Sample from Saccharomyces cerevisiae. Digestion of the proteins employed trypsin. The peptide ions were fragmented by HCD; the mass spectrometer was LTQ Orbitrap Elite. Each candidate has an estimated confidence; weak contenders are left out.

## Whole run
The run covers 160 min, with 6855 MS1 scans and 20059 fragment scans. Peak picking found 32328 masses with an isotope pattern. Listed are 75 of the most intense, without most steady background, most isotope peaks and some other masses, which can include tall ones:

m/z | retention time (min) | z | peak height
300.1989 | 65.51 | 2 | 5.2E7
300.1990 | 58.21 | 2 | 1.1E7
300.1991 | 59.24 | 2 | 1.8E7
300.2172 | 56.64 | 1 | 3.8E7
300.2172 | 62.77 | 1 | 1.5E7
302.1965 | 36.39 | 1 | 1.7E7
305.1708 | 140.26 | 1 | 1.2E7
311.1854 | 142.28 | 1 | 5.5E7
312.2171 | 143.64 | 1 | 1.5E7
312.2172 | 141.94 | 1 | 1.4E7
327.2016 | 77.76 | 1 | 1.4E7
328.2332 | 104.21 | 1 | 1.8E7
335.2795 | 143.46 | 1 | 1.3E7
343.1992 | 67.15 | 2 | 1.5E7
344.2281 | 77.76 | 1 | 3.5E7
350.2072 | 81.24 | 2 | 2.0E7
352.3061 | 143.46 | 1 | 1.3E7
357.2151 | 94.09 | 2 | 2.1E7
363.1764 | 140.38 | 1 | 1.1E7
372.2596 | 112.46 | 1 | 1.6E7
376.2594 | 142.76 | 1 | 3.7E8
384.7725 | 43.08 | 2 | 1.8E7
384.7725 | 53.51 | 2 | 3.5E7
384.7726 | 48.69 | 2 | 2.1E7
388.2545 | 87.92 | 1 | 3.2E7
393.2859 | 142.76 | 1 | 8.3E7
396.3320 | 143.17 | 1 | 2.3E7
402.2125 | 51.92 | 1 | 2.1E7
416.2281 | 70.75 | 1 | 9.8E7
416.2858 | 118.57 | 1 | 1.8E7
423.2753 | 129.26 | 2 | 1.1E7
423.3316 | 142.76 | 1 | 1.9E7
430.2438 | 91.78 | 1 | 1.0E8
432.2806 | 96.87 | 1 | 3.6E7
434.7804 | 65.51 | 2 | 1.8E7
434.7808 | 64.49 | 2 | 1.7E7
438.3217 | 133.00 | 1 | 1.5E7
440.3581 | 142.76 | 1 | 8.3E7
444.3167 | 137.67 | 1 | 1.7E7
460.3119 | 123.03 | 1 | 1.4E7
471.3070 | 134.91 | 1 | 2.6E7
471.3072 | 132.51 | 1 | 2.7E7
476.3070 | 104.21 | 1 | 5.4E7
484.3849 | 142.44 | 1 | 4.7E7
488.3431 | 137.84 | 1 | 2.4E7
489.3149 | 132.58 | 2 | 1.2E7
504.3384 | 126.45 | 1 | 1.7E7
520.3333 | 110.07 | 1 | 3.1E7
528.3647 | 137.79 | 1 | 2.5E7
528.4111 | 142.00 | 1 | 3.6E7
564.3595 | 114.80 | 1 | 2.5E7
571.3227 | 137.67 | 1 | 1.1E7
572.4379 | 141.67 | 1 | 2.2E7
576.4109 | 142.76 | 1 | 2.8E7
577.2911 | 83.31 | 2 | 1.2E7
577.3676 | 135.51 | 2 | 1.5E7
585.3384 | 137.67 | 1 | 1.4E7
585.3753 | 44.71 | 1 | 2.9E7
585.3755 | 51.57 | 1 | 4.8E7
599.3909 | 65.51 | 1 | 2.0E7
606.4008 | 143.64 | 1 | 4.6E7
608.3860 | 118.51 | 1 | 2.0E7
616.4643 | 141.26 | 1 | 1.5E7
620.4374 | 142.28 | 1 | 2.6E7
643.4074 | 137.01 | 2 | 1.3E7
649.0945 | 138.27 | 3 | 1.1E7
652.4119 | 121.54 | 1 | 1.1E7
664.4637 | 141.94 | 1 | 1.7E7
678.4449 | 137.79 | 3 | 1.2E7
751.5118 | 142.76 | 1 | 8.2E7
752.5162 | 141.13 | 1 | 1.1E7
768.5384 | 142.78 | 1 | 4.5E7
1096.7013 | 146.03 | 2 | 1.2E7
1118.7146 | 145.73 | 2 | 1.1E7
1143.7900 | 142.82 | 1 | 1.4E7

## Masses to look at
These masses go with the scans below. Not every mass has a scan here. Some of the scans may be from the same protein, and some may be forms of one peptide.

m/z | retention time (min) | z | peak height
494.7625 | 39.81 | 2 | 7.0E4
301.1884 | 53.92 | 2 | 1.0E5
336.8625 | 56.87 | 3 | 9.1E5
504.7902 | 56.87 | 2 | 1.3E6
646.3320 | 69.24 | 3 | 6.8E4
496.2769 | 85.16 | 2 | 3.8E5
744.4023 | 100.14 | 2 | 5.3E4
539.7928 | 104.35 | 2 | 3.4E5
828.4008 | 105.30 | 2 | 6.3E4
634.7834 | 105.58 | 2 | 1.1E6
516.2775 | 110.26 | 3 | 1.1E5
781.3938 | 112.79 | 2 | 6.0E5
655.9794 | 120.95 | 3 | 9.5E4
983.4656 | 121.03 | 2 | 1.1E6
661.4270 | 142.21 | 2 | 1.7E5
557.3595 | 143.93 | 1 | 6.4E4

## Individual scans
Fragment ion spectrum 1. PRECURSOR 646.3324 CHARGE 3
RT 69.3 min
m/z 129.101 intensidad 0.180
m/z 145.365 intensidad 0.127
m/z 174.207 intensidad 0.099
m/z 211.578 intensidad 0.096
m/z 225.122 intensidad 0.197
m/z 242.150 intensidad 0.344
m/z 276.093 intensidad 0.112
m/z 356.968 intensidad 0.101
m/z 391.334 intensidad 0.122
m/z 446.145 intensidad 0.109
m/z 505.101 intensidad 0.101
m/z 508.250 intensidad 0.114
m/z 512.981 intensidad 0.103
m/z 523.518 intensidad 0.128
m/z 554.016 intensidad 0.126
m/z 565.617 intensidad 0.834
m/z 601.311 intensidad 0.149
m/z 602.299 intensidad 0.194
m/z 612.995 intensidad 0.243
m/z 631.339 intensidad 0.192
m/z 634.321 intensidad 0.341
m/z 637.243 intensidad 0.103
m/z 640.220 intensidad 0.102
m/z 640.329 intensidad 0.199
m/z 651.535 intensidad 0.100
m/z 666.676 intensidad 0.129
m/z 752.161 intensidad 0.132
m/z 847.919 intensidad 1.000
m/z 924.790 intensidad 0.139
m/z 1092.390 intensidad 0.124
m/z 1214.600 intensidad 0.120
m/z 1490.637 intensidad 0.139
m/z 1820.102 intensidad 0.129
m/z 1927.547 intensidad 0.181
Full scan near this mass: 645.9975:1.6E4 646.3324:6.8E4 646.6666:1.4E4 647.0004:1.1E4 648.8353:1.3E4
Assigned peaks: none
Best match: no confident match

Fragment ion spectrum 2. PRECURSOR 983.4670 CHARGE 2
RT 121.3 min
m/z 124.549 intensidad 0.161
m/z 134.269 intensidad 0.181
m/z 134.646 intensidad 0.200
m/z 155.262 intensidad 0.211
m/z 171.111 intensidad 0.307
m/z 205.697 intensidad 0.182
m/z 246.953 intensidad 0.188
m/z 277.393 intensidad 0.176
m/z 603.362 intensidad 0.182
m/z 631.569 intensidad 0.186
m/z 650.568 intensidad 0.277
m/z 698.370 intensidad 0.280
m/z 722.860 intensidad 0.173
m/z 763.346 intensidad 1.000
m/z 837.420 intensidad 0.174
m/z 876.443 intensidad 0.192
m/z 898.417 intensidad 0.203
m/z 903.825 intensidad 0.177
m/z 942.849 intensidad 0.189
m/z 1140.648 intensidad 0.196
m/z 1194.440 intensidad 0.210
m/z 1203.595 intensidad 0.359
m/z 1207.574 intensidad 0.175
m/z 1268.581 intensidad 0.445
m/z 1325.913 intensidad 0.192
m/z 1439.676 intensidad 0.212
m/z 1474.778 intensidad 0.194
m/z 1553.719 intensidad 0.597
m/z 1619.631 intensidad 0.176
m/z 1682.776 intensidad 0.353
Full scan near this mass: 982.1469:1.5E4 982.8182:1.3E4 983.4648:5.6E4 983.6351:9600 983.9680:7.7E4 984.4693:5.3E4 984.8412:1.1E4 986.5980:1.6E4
Assigned peaks: 763.346 (y_6) | 876.443 (y_7) | 1268.581 (y_10) | 1553.719 (y_12) | 898.417 (y_14++) | 171.111 (b_2) | 698.370 (b_6) | 1203.595 (b_10)
Best match: AVLEGK[Succinyl]YDNIPEHAFY - uncertain

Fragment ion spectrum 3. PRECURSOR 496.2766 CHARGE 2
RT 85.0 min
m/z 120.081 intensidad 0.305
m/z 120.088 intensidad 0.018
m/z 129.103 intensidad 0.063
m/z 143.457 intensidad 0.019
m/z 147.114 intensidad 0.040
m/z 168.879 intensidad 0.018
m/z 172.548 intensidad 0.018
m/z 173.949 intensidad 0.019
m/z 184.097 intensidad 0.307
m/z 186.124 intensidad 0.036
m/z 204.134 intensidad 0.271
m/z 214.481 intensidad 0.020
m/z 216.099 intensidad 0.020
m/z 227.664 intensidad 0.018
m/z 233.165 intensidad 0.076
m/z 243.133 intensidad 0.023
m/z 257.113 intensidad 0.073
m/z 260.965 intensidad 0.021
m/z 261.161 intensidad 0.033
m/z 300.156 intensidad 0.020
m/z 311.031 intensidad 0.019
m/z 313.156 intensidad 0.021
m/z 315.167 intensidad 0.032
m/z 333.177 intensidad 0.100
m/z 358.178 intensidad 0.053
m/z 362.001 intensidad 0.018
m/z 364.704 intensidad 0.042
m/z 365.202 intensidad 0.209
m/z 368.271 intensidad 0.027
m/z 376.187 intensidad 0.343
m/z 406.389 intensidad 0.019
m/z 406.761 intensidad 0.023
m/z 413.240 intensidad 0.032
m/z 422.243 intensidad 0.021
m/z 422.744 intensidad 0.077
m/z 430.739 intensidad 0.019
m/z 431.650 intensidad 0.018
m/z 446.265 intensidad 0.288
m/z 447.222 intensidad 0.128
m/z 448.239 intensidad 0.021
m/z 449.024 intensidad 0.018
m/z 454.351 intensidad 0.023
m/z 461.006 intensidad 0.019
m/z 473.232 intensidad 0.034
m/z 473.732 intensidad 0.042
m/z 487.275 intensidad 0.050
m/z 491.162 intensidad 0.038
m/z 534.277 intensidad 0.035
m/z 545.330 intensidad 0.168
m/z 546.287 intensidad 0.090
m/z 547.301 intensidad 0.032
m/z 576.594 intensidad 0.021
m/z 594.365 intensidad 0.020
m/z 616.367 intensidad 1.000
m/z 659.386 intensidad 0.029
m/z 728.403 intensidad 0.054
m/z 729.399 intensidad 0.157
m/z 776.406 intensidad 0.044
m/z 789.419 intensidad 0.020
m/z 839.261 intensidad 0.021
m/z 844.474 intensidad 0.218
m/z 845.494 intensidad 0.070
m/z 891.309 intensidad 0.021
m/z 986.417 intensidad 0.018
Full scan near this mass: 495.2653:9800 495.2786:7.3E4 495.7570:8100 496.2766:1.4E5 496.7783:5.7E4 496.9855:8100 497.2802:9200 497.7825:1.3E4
Assigned peaks: 147.114 (y_1) | 204.134 (y_2) | 333.177 (y_3) | 446.265 (y_4) | 545.330 (y_5) | 616.367 (y_6) | 844.474 (y_7) | 422.744 (y_7++) | 376.187 (b_2) | 447.222 (b_3) | 546.287 (b_4) | 659.386 (b_5) | 129.103 (y_1-H2O) | 186.124 (y_2-H2O) | 315.167 (y_3-H2O) | 358.178 (b_2-H2O) | 487.275 (p-H2O++) | 243.133 (internal LE) | 300.156 (internal K[Succinyl]A) | 413.240 (internal AVLE) | 120.081 (imm F)
Best match: FK[Succinyl]AVLEGK - probable

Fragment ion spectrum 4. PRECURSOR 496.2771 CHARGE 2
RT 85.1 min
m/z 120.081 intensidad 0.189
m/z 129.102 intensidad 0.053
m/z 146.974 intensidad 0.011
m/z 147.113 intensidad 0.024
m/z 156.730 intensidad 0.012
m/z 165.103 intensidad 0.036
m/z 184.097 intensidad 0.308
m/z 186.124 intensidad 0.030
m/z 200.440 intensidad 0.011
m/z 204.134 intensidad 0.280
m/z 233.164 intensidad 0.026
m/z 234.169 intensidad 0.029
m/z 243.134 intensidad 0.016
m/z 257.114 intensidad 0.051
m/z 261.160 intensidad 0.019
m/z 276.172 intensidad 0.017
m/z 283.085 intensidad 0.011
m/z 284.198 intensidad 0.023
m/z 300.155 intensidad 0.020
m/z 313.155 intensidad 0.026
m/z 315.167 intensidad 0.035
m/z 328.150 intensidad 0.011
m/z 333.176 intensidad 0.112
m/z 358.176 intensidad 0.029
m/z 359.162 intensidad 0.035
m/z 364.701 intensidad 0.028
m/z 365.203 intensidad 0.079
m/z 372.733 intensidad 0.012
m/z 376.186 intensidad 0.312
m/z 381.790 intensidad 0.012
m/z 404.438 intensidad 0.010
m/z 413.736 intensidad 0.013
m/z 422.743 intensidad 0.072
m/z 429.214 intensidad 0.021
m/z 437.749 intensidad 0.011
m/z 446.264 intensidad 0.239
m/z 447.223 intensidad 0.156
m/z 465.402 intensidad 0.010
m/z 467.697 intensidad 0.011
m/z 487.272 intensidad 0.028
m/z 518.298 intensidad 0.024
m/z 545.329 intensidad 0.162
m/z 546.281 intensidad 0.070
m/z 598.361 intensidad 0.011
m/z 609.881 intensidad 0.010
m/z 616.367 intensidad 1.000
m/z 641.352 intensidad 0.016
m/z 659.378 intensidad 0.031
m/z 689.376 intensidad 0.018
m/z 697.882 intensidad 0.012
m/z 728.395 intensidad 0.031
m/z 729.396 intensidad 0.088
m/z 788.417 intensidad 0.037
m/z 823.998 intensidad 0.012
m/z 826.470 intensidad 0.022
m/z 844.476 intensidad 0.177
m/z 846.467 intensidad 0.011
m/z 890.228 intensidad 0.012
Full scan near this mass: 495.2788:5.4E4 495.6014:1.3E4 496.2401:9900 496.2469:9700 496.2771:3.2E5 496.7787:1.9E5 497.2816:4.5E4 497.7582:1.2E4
Same precursor as scan 3 and at about the same time. Recurring here: scan 3's y_1, y_2, y_3, y_4, y_5, y_6, y_7 and y_7++.
Assigned peaks: 147.113 (y_1) | 204.134 (y_2) | 333.176 (y_3) | 446.264 (y_4) | 545.329 (y_5) | 616.367 (y_6) | 844.476 (y_7) | 422.743 (y_7++) | 376.186 (b_2) | 447.223 (b_3) | 659.378 (b_5) | 788.417 (b_6) | 129.102 (y_1-H2O) | 186.124 (y_2-H2O) | 315.167 (y_3-H2O) | 598.361 (y_6-H2O) | 826.470 (y_7-H2O) | 413.736 (y_7-H2O++) | 358.176 (b_2-H2O) | 359.162 (b_2-NH3) | 429.214 (b_3-H2O) | 487.272 (p-H2O++) | 243.134 (internal LE) | 284.198 (internal AVL) | 300.155 (internal K[Succinyl]A) | 120.081 (imm F)
Best match: FK[Succinyl]AVLEGK - probable

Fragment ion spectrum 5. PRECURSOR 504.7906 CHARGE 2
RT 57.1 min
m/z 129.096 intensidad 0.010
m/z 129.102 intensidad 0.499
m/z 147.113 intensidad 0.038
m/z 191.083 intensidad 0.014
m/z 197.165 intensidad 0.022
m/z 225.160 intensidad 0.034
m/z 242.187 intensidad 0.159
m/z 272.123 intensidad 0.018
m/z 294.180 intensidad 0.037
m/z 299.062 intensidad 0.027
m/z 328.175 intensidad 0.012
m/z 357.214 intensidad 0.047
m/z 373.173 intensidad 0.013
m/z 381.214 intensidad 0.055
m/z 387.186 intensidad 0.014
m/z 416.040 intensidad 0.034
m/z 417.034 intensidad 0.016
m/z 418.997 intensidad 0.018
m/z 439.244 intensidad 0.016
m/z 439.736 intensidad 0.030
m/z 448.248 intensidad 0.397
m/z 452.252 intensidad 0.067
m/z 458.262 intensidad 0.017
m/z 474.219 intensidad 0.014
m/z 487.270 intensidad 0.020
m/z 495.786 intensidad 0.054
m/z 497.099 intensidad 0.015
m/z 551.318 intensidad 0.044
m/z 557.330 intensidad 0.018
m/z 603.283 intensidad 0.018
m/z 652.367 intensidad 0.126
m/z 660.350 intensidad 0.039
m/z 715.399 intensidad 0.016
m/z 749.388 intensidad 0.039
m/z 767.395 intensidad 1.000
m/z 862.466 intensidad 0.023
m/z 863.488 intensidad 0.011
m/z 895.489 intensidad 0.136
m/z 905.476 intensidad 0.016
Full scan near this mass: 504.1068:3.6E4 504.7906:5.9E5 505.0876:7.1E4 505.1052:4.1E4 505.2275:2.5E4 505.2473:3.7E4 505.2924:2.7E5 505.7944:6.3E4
Assigned peaks: 147.113 (y_1) | 294.180 (y_2) | 381.214 (y_3) | 452.252 (y_4) | 551.318 (y_5) | 652.367 (y_6) | 767.395 (y_7) | 895.489 (y_8) | 448.248 (y_8++) | 242.187 (b_2) | 357.214 (b_3) | 458.262 (b_4) | 557.330 (b_5) | 715.399 (b_7) | 862.466 (b_8) | 129.102 (y_1-H2O) | 749.388 (y_7-H2O) | 439.244 (y_8-H2O++) | 439.736 (y_8-NH3++) | 225.160 (b_2-NH3) | 495.786 (p-H2O++) | 387.186 (internal DTVA)
Best match: LKDTVASFK - secure

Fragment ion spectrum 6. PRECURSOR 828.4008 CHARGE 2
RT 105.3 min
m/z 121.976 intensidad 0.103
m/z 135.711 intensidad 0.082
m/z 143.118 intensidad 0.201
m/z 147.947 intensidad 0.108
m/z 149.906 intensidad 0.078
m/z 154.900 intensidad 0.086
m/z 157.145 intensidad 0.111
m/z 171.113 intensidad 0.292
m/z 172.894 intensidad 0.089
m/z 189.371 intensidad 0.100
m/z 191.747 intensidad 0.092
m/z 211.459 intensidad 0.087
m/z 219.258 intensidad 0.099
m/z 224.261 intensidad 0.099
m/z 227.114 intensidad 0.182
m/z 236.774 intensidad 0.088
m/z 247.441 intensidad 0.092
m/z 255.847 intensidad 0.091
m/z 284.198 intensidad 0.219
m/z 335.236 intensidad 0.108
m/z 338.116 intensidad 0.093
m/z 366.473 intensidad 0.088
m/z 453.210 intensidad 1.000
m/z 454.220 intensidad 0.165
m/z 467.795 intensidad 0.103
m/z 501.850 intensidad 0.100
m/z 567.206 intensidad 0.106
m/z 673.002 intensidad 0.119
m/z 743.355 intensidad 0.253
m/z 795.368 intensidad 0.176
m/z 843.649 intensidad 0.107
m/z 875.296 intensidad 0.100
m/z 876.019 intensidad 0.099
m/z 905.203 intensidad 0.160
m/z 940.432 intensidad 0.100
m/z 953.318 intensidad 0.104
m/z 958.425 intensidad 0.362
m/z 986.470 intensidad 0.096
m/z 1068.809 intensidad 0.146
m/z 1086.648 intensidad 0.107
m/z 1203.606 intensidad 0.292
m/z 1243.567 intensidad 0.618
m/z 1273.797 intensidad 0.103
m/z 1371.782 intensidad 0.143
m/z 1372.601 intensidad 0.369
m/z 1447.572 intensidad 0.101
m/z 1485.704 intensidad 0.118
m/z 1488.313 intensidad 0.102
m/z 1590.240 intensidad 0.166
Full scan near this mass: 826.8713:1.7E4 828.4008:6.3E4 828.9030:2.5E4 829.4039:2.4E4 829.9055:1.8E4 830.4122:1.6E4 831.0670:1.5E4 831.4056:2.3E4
Assigned peaks: 227.114 (y_2) | 453.210 (y_4) | 795.368 (y_7) | 958.425 (y_8) | 1243.567 (y_10) | 1372.601 (y_11) | 1485.704 (y_12) | 743.355 (y_12++) | 171.113 (b_2) | 284.198 (b_3) | 1203.606 (b_10) | 940.432 (y_8-H2O) | 143.118 (a_2)
Best match: AVLEGK[Succinyl]YDNIPEHA - probable

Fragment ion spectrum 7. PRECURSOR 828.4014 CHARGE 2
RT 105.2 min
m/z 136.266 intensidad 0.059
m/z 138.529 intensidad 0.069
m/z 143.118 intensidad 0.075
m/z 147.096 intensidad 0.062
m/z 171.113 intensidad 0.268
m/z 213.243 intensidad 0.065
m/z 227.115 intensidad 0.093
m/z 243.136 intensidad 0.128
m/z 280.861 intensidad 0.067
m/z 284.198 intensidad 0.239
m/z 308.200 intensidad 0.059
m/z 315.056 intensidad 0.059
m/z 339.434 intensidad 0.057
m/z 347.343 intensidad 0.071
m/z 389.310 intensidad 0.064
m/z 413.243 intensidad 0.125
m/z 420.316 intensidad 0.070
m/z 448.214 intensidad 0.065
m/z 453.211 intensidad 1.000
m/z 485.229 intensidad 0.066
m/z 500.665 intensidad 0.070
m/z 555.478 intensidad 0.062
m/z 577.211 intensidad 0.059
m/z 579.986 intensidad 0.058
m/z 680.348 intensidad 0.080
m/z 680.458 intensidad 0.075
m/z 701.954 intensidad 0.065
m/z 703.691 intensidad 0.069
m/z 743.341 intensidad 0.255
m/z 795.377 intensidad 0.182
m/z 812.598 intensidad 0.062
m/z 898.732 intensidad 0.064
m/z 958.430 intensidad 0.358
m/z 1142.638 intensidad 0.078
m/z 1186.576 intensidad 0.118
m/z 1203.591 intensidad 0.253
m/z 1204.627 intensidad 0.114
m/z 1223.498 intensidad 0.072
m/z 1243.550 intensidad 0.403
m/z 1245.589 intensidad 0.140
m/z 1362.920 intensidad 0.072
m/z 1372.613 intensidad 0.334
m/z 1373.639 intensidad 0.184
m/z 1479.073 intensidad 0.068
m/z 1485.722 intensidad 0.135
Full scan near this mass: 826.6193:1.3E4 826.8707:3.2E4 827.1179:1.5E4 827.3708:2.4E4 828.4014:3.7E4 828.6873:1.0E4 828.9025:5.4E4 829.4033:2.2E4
The same precursor as scan 6 and at about the same time. Recurring here: scan 6's b_10, y_2, y_4, y_7, y_8, y_10, y_11 and y_12++.
Assigned peaks: 227.115 (y_2) | 453.211 (y_4) | 680.348 (y_6) | 795.377 (y_7) | 958.430 (y_8) | 1243.550 (y_10) | 1372.613 (y_11) | 743.341 (y_12++) | 171.113 (b_2) | 284.198 (b_3) | 413.243 (b_4) | 1203.591 (b_10) | 1186.576 (b_10-NH3) | 143.118 (a_2) | 243.136 (internal LE)
Best match: AVLEGK[Succinyl]YDNIPEHA - probable

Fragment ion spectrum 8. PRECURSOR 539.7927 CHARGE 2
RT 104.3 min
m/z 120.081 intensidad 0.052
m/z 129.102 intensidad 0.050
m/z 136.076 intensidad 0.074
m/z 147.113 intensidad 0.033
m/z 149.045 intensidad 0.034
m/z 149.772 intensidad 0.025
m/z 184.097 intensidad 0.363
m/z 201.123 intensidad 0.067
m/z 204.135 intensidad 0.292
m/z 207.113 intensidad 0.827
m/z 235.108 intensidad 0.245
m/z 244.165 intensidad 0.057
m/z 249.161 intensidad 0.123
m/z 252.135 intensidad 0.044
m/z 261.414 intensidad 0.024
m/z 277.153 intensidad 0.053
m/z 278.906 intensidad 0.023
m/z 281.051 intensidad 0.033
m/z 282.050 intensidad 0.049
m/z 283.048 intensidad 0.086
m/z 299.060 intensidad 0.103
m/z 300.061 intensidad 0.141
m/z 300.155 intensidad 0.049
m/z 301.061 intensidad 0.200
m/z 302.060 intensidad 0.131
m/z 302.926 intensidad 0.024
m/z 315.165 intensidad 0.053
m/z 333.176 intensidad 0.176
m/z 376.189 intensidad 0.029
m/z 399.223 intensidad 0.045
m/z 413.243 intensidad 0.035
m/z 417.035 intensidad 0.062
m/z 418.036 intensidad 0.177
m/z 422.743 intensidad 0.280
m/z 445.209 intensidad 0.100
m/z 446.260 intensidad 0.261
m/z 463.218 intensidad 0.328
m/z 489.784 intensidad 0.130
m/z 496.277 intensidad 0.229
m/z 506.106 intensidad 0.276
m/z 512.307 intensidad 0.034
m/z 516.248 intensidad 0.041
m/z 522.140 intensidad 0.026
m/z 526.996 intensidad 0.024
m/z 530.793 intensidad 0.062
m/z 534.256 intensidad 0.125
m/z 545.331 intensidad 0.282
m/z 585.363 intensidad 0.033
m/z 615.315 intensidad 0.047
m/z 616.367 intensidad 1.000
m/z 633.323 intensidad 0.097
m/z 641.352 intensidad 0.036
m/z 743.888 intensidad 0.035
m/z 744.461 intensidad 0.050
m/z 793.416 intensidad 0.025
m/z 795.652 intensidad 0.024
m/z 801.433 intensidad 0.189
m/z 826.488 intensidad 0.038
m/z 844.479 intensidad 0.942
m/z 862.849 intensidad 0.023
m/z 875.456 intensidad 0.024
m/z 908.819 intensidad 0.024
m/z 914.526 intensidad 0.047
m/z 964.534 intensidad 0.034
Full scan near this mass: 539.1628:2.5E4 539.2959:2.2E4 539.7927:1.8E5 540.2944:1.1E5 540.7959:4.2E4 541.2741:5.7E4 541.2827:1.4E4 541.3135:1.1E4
Relative to scan 4, the neutral mass is about 87.03 Da heavier. The peaks in common include that scan's y_1, y_2, y_3, y_4, y_5, y_6, y_7 and y_7++. Moved by the same mass: that scan's b_2 to 463.218 (b_3 here), b_3 to 534.256 (b_4 here), b_6 to 875.456 (b_7 here).
Assigned peaks: 147.113 (y_1) | 204.135 (y_2) | 333.176 (y_3) | 446.260 (y_4) | 545.331 (y_5) | 616.367 (y_6) | 844.479 (y_7) | 422.743 (y_7++) | 496.277 (y_8++) | 235.108 (b_2) | 463.218 (b_3) | 534.256 (b_4) | 633.323 (b_5) | 875.456 (b_7) | 129.102 (y_1-H2O) | 315.165 (y_3-H2O) | 445.209 (b_3-H2O) | 516.248 (b_4-H2O) | 615.315 (b_5-H2O) | 207.113 (a_2) | 530.793 (p-H2O++) | 300.155 (internal K[Succinyl]A) | 376.189 (internal FK[Succinyl]) | 399.223 (internal K[Succinyl]AV) | 413.243 (internal AVLE) | 512.307 (internal K[Succinyl]AVL) | 120.081 (imm F)
Best match: SFK[Succinyl]AVLEGK - probable

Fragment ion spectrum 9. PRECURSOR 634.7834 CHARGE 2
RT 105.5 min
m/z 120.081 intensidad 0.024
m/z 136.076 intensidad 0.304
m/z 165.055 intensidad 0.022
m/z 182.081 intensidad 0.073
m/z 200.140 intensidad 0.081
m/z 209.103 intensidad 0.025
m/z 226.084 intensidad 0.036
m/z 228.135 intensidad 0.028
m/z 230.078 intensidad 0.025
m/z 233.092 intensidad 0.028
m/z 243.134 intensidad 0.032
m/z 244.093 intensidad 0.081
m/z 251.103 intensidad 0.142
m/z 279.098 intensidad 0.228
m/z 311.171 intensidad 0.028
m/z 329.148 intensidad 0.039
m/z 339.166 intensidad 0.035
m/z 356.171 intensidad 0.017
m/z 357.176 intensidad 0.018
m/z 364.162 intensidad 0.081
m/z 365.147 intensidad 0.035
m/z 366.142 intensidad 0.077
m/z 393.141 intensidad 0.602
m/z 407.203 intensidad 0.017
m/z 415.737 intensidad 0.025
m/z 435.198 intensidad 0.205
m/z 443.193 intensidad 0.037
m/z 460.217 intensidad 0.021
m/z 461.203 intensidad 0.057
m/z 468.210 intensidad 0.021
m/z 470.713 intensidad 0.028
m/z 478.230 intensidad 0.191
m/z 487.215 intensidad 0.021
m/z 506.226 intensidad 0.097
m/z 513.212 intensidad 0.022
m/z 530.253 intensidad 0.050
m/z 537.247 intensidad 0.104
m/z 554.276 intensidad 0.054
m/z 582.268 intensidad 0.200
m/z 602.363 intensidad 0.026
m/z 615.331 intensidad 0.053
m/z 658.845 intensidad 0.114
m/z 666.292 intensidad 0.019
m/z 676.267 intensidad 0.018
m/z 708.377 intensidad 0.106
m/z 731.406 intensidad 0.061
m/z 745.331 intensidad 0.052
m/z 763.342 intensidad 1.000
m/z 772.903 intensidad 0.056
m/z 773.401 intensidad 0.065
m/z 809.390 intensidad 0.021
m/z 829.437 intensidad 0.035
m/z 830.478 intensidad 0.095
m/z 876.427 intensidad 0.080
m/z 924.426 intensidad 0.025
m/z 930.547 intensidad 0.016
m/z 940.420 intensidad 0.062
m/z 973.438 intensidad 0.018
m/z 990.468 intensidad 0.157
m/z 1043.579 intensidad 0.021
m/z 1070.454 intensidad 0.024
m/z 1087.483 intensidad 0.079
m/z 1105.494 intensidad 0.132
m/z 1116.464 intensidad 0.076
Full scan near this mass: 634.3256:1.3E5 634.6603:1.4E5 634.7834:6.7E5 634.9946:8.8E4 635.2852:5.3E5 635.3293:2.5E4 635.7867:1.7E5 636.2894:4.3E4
Assigned peaks: 182.081 (y_1) | 329.148 (y_2) | 537.247 (y_4) | 666.292 (y_5) | 763.342 (y_6) | 876.427 (y_7) | 990.468 (y_8) | 1105.494 (y_9) | 279.098 (b_2) | 393.141 (b_3) | 506.226 (b_4) | 435.198 (b_7++) | 940.420 (b_8) | 470.713 (b_8++) | 1087.483 (b_9) | 745.331 (y_6-H2O) | 973.438 (y_8-NH3) | 1070.454 (b_9-NH3) | 251.103 (a_2) | 365.147 (a_3) | 478.230 (a_4) | 200.140 (internal NI-CO) | 209.103 (internal HA) | 228.135 (internal NI) | 230.078 (internal DN) | 356.171 (internal HAF) | 364.162 (internal PEH) | 582.268 (internal PEHAF) | 120.081 (imm F) | 136.076 (imm Y)
Best match: YDNIPEHAFY - secure

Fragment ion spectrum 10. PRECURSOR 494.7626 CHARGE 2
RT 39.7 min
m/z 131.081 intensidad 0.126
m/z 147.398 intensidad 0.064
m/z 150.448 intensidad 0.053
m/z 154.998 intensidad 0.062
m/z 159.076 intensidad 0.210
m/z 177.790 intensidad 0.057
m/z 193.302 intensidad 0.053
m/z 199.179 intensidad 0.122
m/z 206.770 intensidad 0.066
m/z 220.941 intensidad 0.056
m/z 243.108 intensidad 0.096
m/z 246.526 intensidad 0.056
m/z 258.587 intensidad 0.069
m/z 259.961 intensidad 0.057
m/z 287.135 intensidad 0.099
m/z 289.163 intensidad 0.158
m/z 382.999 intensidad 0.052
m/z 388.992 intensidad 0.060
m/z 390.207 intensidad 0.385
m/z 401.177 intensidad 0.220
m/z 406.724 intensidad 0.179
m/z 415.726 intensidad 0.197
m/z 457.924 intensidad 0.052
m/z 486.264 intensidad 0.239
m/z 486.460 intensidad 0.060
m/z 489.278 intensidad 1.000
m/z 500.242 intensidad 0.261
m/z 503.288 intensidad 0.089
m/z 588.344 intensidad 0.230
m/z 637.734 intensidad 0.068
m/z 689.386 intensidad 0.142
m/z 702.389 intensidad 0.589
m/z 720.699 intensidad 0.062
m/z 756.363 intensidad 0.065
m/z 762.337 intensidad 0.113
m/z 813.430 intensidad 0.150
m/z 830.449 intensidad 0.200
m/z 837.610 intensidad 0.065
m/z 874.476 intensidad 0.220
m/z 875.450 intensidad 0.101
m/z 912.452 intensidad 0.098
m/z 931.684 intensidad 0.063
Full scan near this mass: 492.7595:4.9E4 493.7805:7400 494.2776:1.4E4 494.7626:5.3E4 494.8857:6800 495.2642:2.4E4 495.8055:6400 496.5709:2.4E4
Assigned peaks: 289.163 (y_3) | 390.207 (y_4) | 489.278 (y_5) | 588.344 (y_6) | 702.389 (y_7) | 830.449 (y_8) | 415.726 (y_8++) | 159.076 (b_2) | 287.135 (b_3) | 401.177 (b_4) | 500.242 (b_5) | 813.430 (y_8-NH3) | 406.724 (y_8-H2O++) | 131.081 (a_2) | 243.108 (internal QN)
Best match: SAQNVVTGGR - secure

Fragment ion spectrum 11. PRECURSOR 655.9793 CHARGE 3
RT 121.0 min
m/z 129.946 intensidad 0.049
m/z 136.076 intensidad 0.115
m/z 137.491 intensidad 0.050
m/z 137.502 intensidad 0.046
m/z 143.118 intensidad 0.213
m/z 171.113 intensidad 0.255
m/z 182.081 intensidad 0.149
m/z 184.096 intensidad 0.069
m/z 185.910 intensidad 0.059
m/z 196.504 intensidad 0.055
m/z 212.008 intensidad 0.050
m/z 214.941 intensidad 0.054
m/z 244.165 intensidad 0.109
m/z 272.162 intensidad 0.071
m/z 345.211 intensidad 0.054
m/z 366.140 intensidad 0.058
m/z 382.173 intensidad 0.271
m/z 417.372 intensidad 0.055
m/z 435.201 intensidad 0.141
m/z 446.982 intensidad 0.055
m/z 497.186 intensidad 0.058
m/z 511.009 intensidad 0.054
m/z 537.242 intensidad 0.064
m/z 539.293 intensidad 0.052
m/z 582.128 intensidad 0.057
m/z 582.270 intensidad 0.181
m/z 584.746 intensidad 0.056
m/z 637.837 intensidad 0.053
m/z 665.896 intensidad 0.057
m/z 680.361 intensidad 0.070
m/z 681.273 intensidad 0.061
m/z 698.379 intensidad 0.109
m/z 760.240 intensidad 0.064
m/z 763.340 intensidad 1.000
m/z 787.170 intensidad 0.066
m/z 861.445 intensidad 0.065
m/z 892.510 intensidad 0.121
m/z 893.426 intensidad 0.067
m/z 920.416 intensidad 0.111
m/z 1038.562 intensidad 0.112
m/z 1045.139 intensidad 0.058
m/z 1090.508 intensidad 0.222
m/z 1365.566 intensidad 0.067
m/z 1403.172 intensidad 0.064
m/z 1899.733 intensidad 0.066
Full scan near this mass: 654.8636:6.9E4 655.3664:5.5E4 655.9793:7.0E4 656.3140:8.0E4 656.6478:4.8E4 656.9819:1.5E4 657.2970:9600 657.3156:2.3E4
Assigned peaks: 182.081 (y_1) | 537.242 (y_4) | 763.340 (y_6) | 382.173 (y_6++) | 171.113 (b_2) | 698.379 (b_6) | 861.445 (b_7) | 1090.508 (b_9) | 680.361 (b_6-H2O) | 143.118 (a_2) | 435.201 (internal PEHA) | 582.270 (internal PEHAF) | 136.076 (imm Y)
Best match: AVLEGK[Succinyl]YDNIPEHAFY - uncertain

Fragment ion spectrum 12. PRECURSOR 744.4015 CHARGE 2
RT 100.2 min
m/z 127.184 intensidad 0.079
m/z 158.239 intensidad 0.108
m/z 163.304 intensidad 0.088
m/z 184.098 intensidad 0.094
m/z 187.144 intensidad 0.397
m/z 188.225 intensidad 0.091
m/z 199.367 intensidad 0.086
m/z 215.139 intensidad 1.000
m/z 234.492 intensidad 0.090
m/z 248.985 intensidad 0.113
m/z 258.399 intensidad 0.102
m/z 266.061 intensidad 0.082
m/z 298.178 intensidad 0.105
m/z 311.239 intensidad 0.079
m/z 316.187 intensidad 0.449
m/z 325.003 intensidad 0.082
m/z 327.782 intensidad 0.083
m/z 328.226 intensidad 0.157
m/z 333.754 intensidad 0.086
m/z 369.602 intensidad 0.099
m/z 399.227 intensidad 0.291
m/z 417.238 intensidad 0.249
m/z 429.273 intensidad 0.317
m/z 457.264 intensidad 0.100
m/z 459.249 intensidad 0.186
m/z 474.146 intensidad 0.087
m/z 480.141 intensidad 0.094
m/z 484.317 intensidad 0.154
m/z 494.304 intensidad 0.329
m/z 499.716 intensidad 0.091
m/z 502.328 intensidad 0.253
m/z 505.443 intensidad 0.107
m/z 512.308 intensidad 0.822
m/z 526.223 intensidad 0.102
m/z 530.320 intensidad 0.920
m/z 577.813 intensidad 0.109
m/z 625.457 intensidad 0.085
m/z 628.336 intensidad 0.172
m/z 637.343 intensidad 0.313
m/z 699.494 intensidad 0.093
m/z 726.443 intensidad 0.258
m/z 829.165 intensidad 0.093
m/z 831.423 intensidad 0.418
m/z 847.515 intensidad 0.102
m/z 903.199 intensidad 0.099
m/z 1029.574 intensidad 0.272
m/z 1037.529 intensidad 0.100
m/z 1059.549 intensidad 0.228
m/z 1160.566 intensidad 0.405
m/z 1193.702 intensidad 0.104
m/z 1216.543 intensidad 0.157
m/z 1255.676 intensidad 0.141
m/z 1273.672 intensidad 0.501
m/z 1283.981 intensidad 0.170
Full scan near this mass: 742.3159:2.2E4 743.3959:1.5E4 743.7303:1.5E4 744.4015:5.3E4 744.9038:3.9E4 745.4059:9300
Assigned peaks: 459.249 (y_4) | 831.423 (y_7) | 1059.549 (y_8) | 1160.566 (y_9) | 1273.672 (y_10) | 637.343 (y_10++) | 215.139 (b_2) | 328.226 (b_3) | 429.273 (b_4) | 1029.574 (b_8) | 1255.676 (b_10) | 628.336 (b_10++) | 187.144 (a_2)
Best match: TILTK[Succinyl]SERPELT - probable

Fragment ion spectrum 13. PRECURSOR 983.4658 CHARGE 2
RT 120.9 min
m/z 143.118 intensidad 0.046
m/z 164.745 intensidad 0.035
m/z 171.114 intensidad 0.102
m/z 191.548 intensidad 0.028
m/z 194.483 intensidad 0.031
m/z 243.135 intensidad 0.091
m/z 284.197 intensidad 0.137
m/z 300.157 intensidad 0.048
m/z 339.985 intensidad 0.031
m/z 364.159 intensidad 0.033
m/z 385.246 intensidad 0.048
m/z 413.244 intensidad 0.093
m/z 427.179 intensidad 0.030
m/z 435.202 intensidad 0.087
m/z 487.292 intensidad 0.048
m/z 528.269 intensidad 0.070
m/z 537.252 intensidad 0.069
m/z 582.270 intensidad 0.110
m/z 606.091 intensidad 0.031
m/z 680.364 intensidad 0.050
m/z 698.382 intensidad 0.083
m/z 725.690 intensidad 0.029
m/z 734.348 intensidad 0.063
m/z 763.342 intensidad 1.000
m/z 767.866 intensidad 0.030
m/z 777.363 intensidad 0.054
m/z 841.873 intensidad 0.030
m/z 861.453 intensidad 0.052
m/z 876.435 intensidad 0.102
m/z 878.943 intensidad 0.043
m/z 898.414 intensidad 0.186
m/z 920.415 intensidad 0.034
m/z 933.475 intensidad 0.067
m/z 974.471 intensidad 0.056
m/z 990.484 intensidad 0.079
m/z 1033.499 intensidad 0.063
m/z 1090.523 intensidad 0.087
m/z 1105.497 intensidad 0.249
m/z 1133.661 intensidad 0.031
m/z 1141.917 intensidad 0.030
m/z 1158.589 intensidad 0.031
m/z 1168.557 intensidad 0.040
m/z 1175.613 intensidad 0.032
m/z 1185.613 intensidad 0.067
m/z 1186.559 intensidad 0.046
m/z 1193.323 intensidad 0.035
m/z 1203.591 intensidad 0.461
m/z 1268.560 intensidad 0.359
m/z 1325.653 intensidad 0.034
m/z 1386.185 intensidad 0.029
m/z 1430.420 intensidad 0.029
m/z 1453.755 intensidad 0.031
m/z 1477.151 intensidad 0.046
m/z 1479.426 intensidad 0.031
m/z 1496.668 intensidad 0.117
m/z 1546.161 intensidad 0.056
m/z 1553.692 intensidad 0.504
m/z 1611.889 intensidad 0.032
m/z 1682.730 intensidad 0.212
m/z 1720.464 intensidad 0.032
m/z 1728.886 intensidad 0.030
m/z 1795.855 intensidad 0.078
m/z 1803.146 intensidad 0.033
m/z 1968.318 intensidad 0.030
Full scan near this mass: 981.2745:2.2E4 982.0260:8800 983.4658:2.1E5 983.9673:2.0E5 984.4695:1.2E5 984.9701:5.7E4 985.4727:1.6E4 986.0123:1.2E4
Relative to scan 7, this peptide measures about 310.13 Da heavier. Shared peaks include that scan's b_2, b_3, b_4 and b_10. Moved by the same mass: scan 7's y_2 to 537.252 (y_4 here), y_4 to 763.342 (y_6 here), y_6 to 990.484 (y_8 here), y_7 to 1105.497 (y_9 here), y_8 to 1268.560 (y_10 here).
Assigned peaks: 537.252 (y_4) | 763.342 (y_6) | 876.435 (y_7) | 990.484 (y_8) | 1105.497 (y_9) | 1268.560 (y_10) | 1496.668 (y_11) | 1553.692 (y_12) | 777.363 (y_12++) | 1682.730 (y_13) | 841.873 (y_13++) | 898.414 (y_14++) | 171.114 (b_2) | 284.197 (b_3) | 413.244 (b_4) | 698.382 (b_6) | 1090.523 (b_9) | 1203.591 (b_10) | 680.364 (b_6-H2O) | 1186.559 (b_10-NH3) | 143.118 (a_2) | 385.246 (a_4) | 974.471 (p-H2O++) | 243.135 (internal LE) | 300.157 (internal LEG) | 435.202 (internal PEHA) | 528.269 (internal LEGK[Succinyl]) | 582.270 (internal PEHAF)
Best match: AVLEGK[Succinyl]YDNIPEHAFY - probable

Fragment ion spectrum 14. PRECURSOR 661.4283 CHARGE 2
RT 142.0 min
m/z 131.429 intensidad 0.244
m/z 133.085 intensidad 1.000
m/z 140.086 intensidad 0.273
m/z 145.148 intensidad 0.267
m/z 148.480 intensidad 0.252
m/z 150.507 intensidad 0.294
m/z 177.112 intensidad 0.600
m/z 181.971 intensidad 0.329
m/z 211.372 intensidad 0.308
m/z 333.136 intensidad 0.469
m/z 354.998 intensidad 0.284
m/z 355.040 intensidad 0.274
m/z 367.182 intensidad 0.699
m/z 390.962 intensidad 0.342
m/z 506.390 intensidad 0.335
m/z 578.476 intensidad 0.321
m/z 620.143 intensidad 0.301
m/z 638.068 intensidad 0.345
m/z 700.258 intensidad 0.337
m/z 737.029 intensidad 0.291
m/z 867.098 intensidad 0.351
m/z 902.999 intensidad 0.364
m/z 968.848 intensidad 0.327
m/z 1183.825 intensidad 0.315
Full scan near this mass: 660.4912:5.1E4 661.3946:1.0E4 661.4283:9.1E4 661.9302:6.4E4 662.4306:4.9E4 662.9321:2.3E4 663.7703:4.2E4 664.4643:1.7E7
Assigned peaks: none
Best match: no peptide assigned

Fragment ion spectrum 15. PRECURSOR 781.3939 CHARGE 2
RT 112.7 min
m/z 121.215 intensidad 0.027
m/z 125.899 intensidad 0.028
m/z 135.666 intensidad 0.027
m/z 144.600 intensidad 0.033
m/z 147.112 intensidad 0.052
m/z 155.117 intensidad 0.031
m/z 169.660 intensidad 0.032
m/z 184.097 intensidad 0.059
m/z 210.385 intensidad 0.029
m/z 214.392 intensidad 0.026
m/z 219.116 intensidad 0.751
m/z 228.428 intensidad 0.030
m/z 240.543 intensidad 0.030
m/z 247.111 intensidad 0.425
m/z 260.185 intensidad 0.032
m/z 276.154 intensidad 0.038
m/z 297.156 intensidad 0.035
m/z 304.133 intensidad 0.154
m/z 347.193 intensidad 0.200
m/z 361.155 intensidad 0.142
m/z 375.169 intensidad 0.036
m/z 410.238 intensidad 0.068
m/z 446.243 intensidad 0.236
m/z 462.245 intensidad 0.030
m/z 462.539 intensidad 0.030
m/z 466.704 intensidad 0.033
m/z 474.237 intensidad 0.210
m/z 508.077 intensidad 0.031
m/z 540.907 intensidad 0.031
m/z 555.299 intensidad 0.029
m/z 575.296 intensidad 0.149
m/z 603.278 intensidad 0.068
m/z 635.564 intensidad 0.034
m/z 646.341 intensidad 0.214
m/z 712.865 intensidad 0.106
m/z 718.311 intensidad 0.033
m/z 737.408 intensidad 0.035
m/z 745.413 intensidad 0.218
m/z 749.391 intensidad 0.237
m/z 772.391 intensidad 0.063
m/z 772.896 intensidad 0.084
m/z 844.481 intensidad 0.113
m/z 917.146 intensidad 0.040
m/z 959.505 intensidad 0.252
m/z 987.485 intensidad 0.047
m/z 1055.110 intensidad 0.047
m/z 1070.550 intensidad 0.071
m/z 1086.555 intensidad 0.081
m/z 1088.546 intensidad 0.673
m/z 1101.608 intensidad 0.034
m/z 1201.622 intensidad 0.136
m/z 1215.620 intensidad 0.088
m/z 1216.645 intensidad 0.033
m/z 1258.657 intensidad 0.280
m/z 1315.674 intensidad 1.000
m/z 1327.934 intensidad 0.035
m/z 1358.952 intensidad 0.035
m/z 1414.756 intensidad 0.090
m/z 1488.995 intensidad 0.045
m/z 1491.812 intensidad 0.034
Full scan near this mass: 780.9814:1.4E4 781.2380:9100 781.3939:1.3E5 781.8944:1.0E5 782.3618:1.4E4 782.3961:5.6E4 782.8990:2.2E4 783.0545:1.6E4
Assigned peaks: 147.112 (y_1) | 276.154 (y_2) | 347.193 (y_3) | 575.296 (y_4) | 646.341 (y_5) | 745.413 (y_6) | 844.481 (y_7) | 959.505 (y_8) | 1088.546 (y_9) | 1201.622 (y_10) | 1258.657 (y_11) | 1315.674 (y_12) | 1414.756 (y_13) | 247.111 (b_2) | 304.133 (b_3) | 361.155 (b_4) | 474.237 (b_5) | 603.278 (b_6) | 718.311 (b_7) | 987.485 (b_10) | 1070.550 (y_9-H2O) | 297.156 (b_4-CH4SO) | 410.238 (b_5-CH4SO) | 219.116 (a_2) | 446.243 (a_5) | 749.391 (p-CH4SO++) | 772.391 (p-H2O++) | 772.896 (p-H2O++ isotope)
Best match: M[Oxidation]VGGIEDVVAK[Succinyl]AEK - probable

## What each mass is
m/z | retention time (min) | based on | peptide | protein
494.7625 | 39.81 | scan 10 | SAQNVVTGGR | AIM45
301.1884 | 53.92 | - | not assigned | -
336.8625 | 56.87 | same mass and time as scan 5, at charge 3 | LKDTVASFK | ATP2
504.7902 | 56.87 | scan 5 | LKDTVASFK | ATP2
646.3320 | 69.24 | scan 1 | not assigned | -
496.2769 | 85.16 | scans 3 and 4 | FK[Succinyl]AVLEGK | ATP2
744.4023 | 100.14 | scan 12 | TILTK[Succinyl]SERPELT | AIM45
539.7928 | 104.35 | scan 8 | SFK[Succinyl]AVLEGK | ATP2
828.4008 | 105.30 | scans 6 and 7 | AVLEGK[Succinyl]YDNIPEHA | ATP2
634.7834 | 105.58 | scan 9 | YDNIPEHAFY | ATP2
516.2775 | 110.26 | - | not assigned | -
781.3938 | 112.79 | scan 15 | M[Oxidation]VGGIEDVVAK[Succinyl]AEK | ATP2
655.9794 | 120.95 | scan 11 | AVLEGK[Succinyl]YDNIPEHAFY (only a guess) | ATP2, if the peptide is right
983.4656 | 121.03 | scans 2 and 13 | AVLEGK[Succinyl]YDNIPEHAFY | ATP2
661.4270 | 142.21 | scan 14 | not assigned | -
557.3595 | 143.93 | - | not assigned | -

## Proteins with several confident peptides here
- Scans 3, 4, 5, 6, 7, 8, 9, 13 and 15: 7 peptides of ATP synthase subunit beta, mitochondrial (ATP2, P00830). These scans cover residues 467-505 of its 511 residues. Scans 2 and 11 may belong here too.
- Scans 10 and 12: 2 peptides of Probable electron transfer flavoprotein subunit alpha, mitochondrial (AIM45, Q12480). These scans cover residues 211-232 of its 344 residues.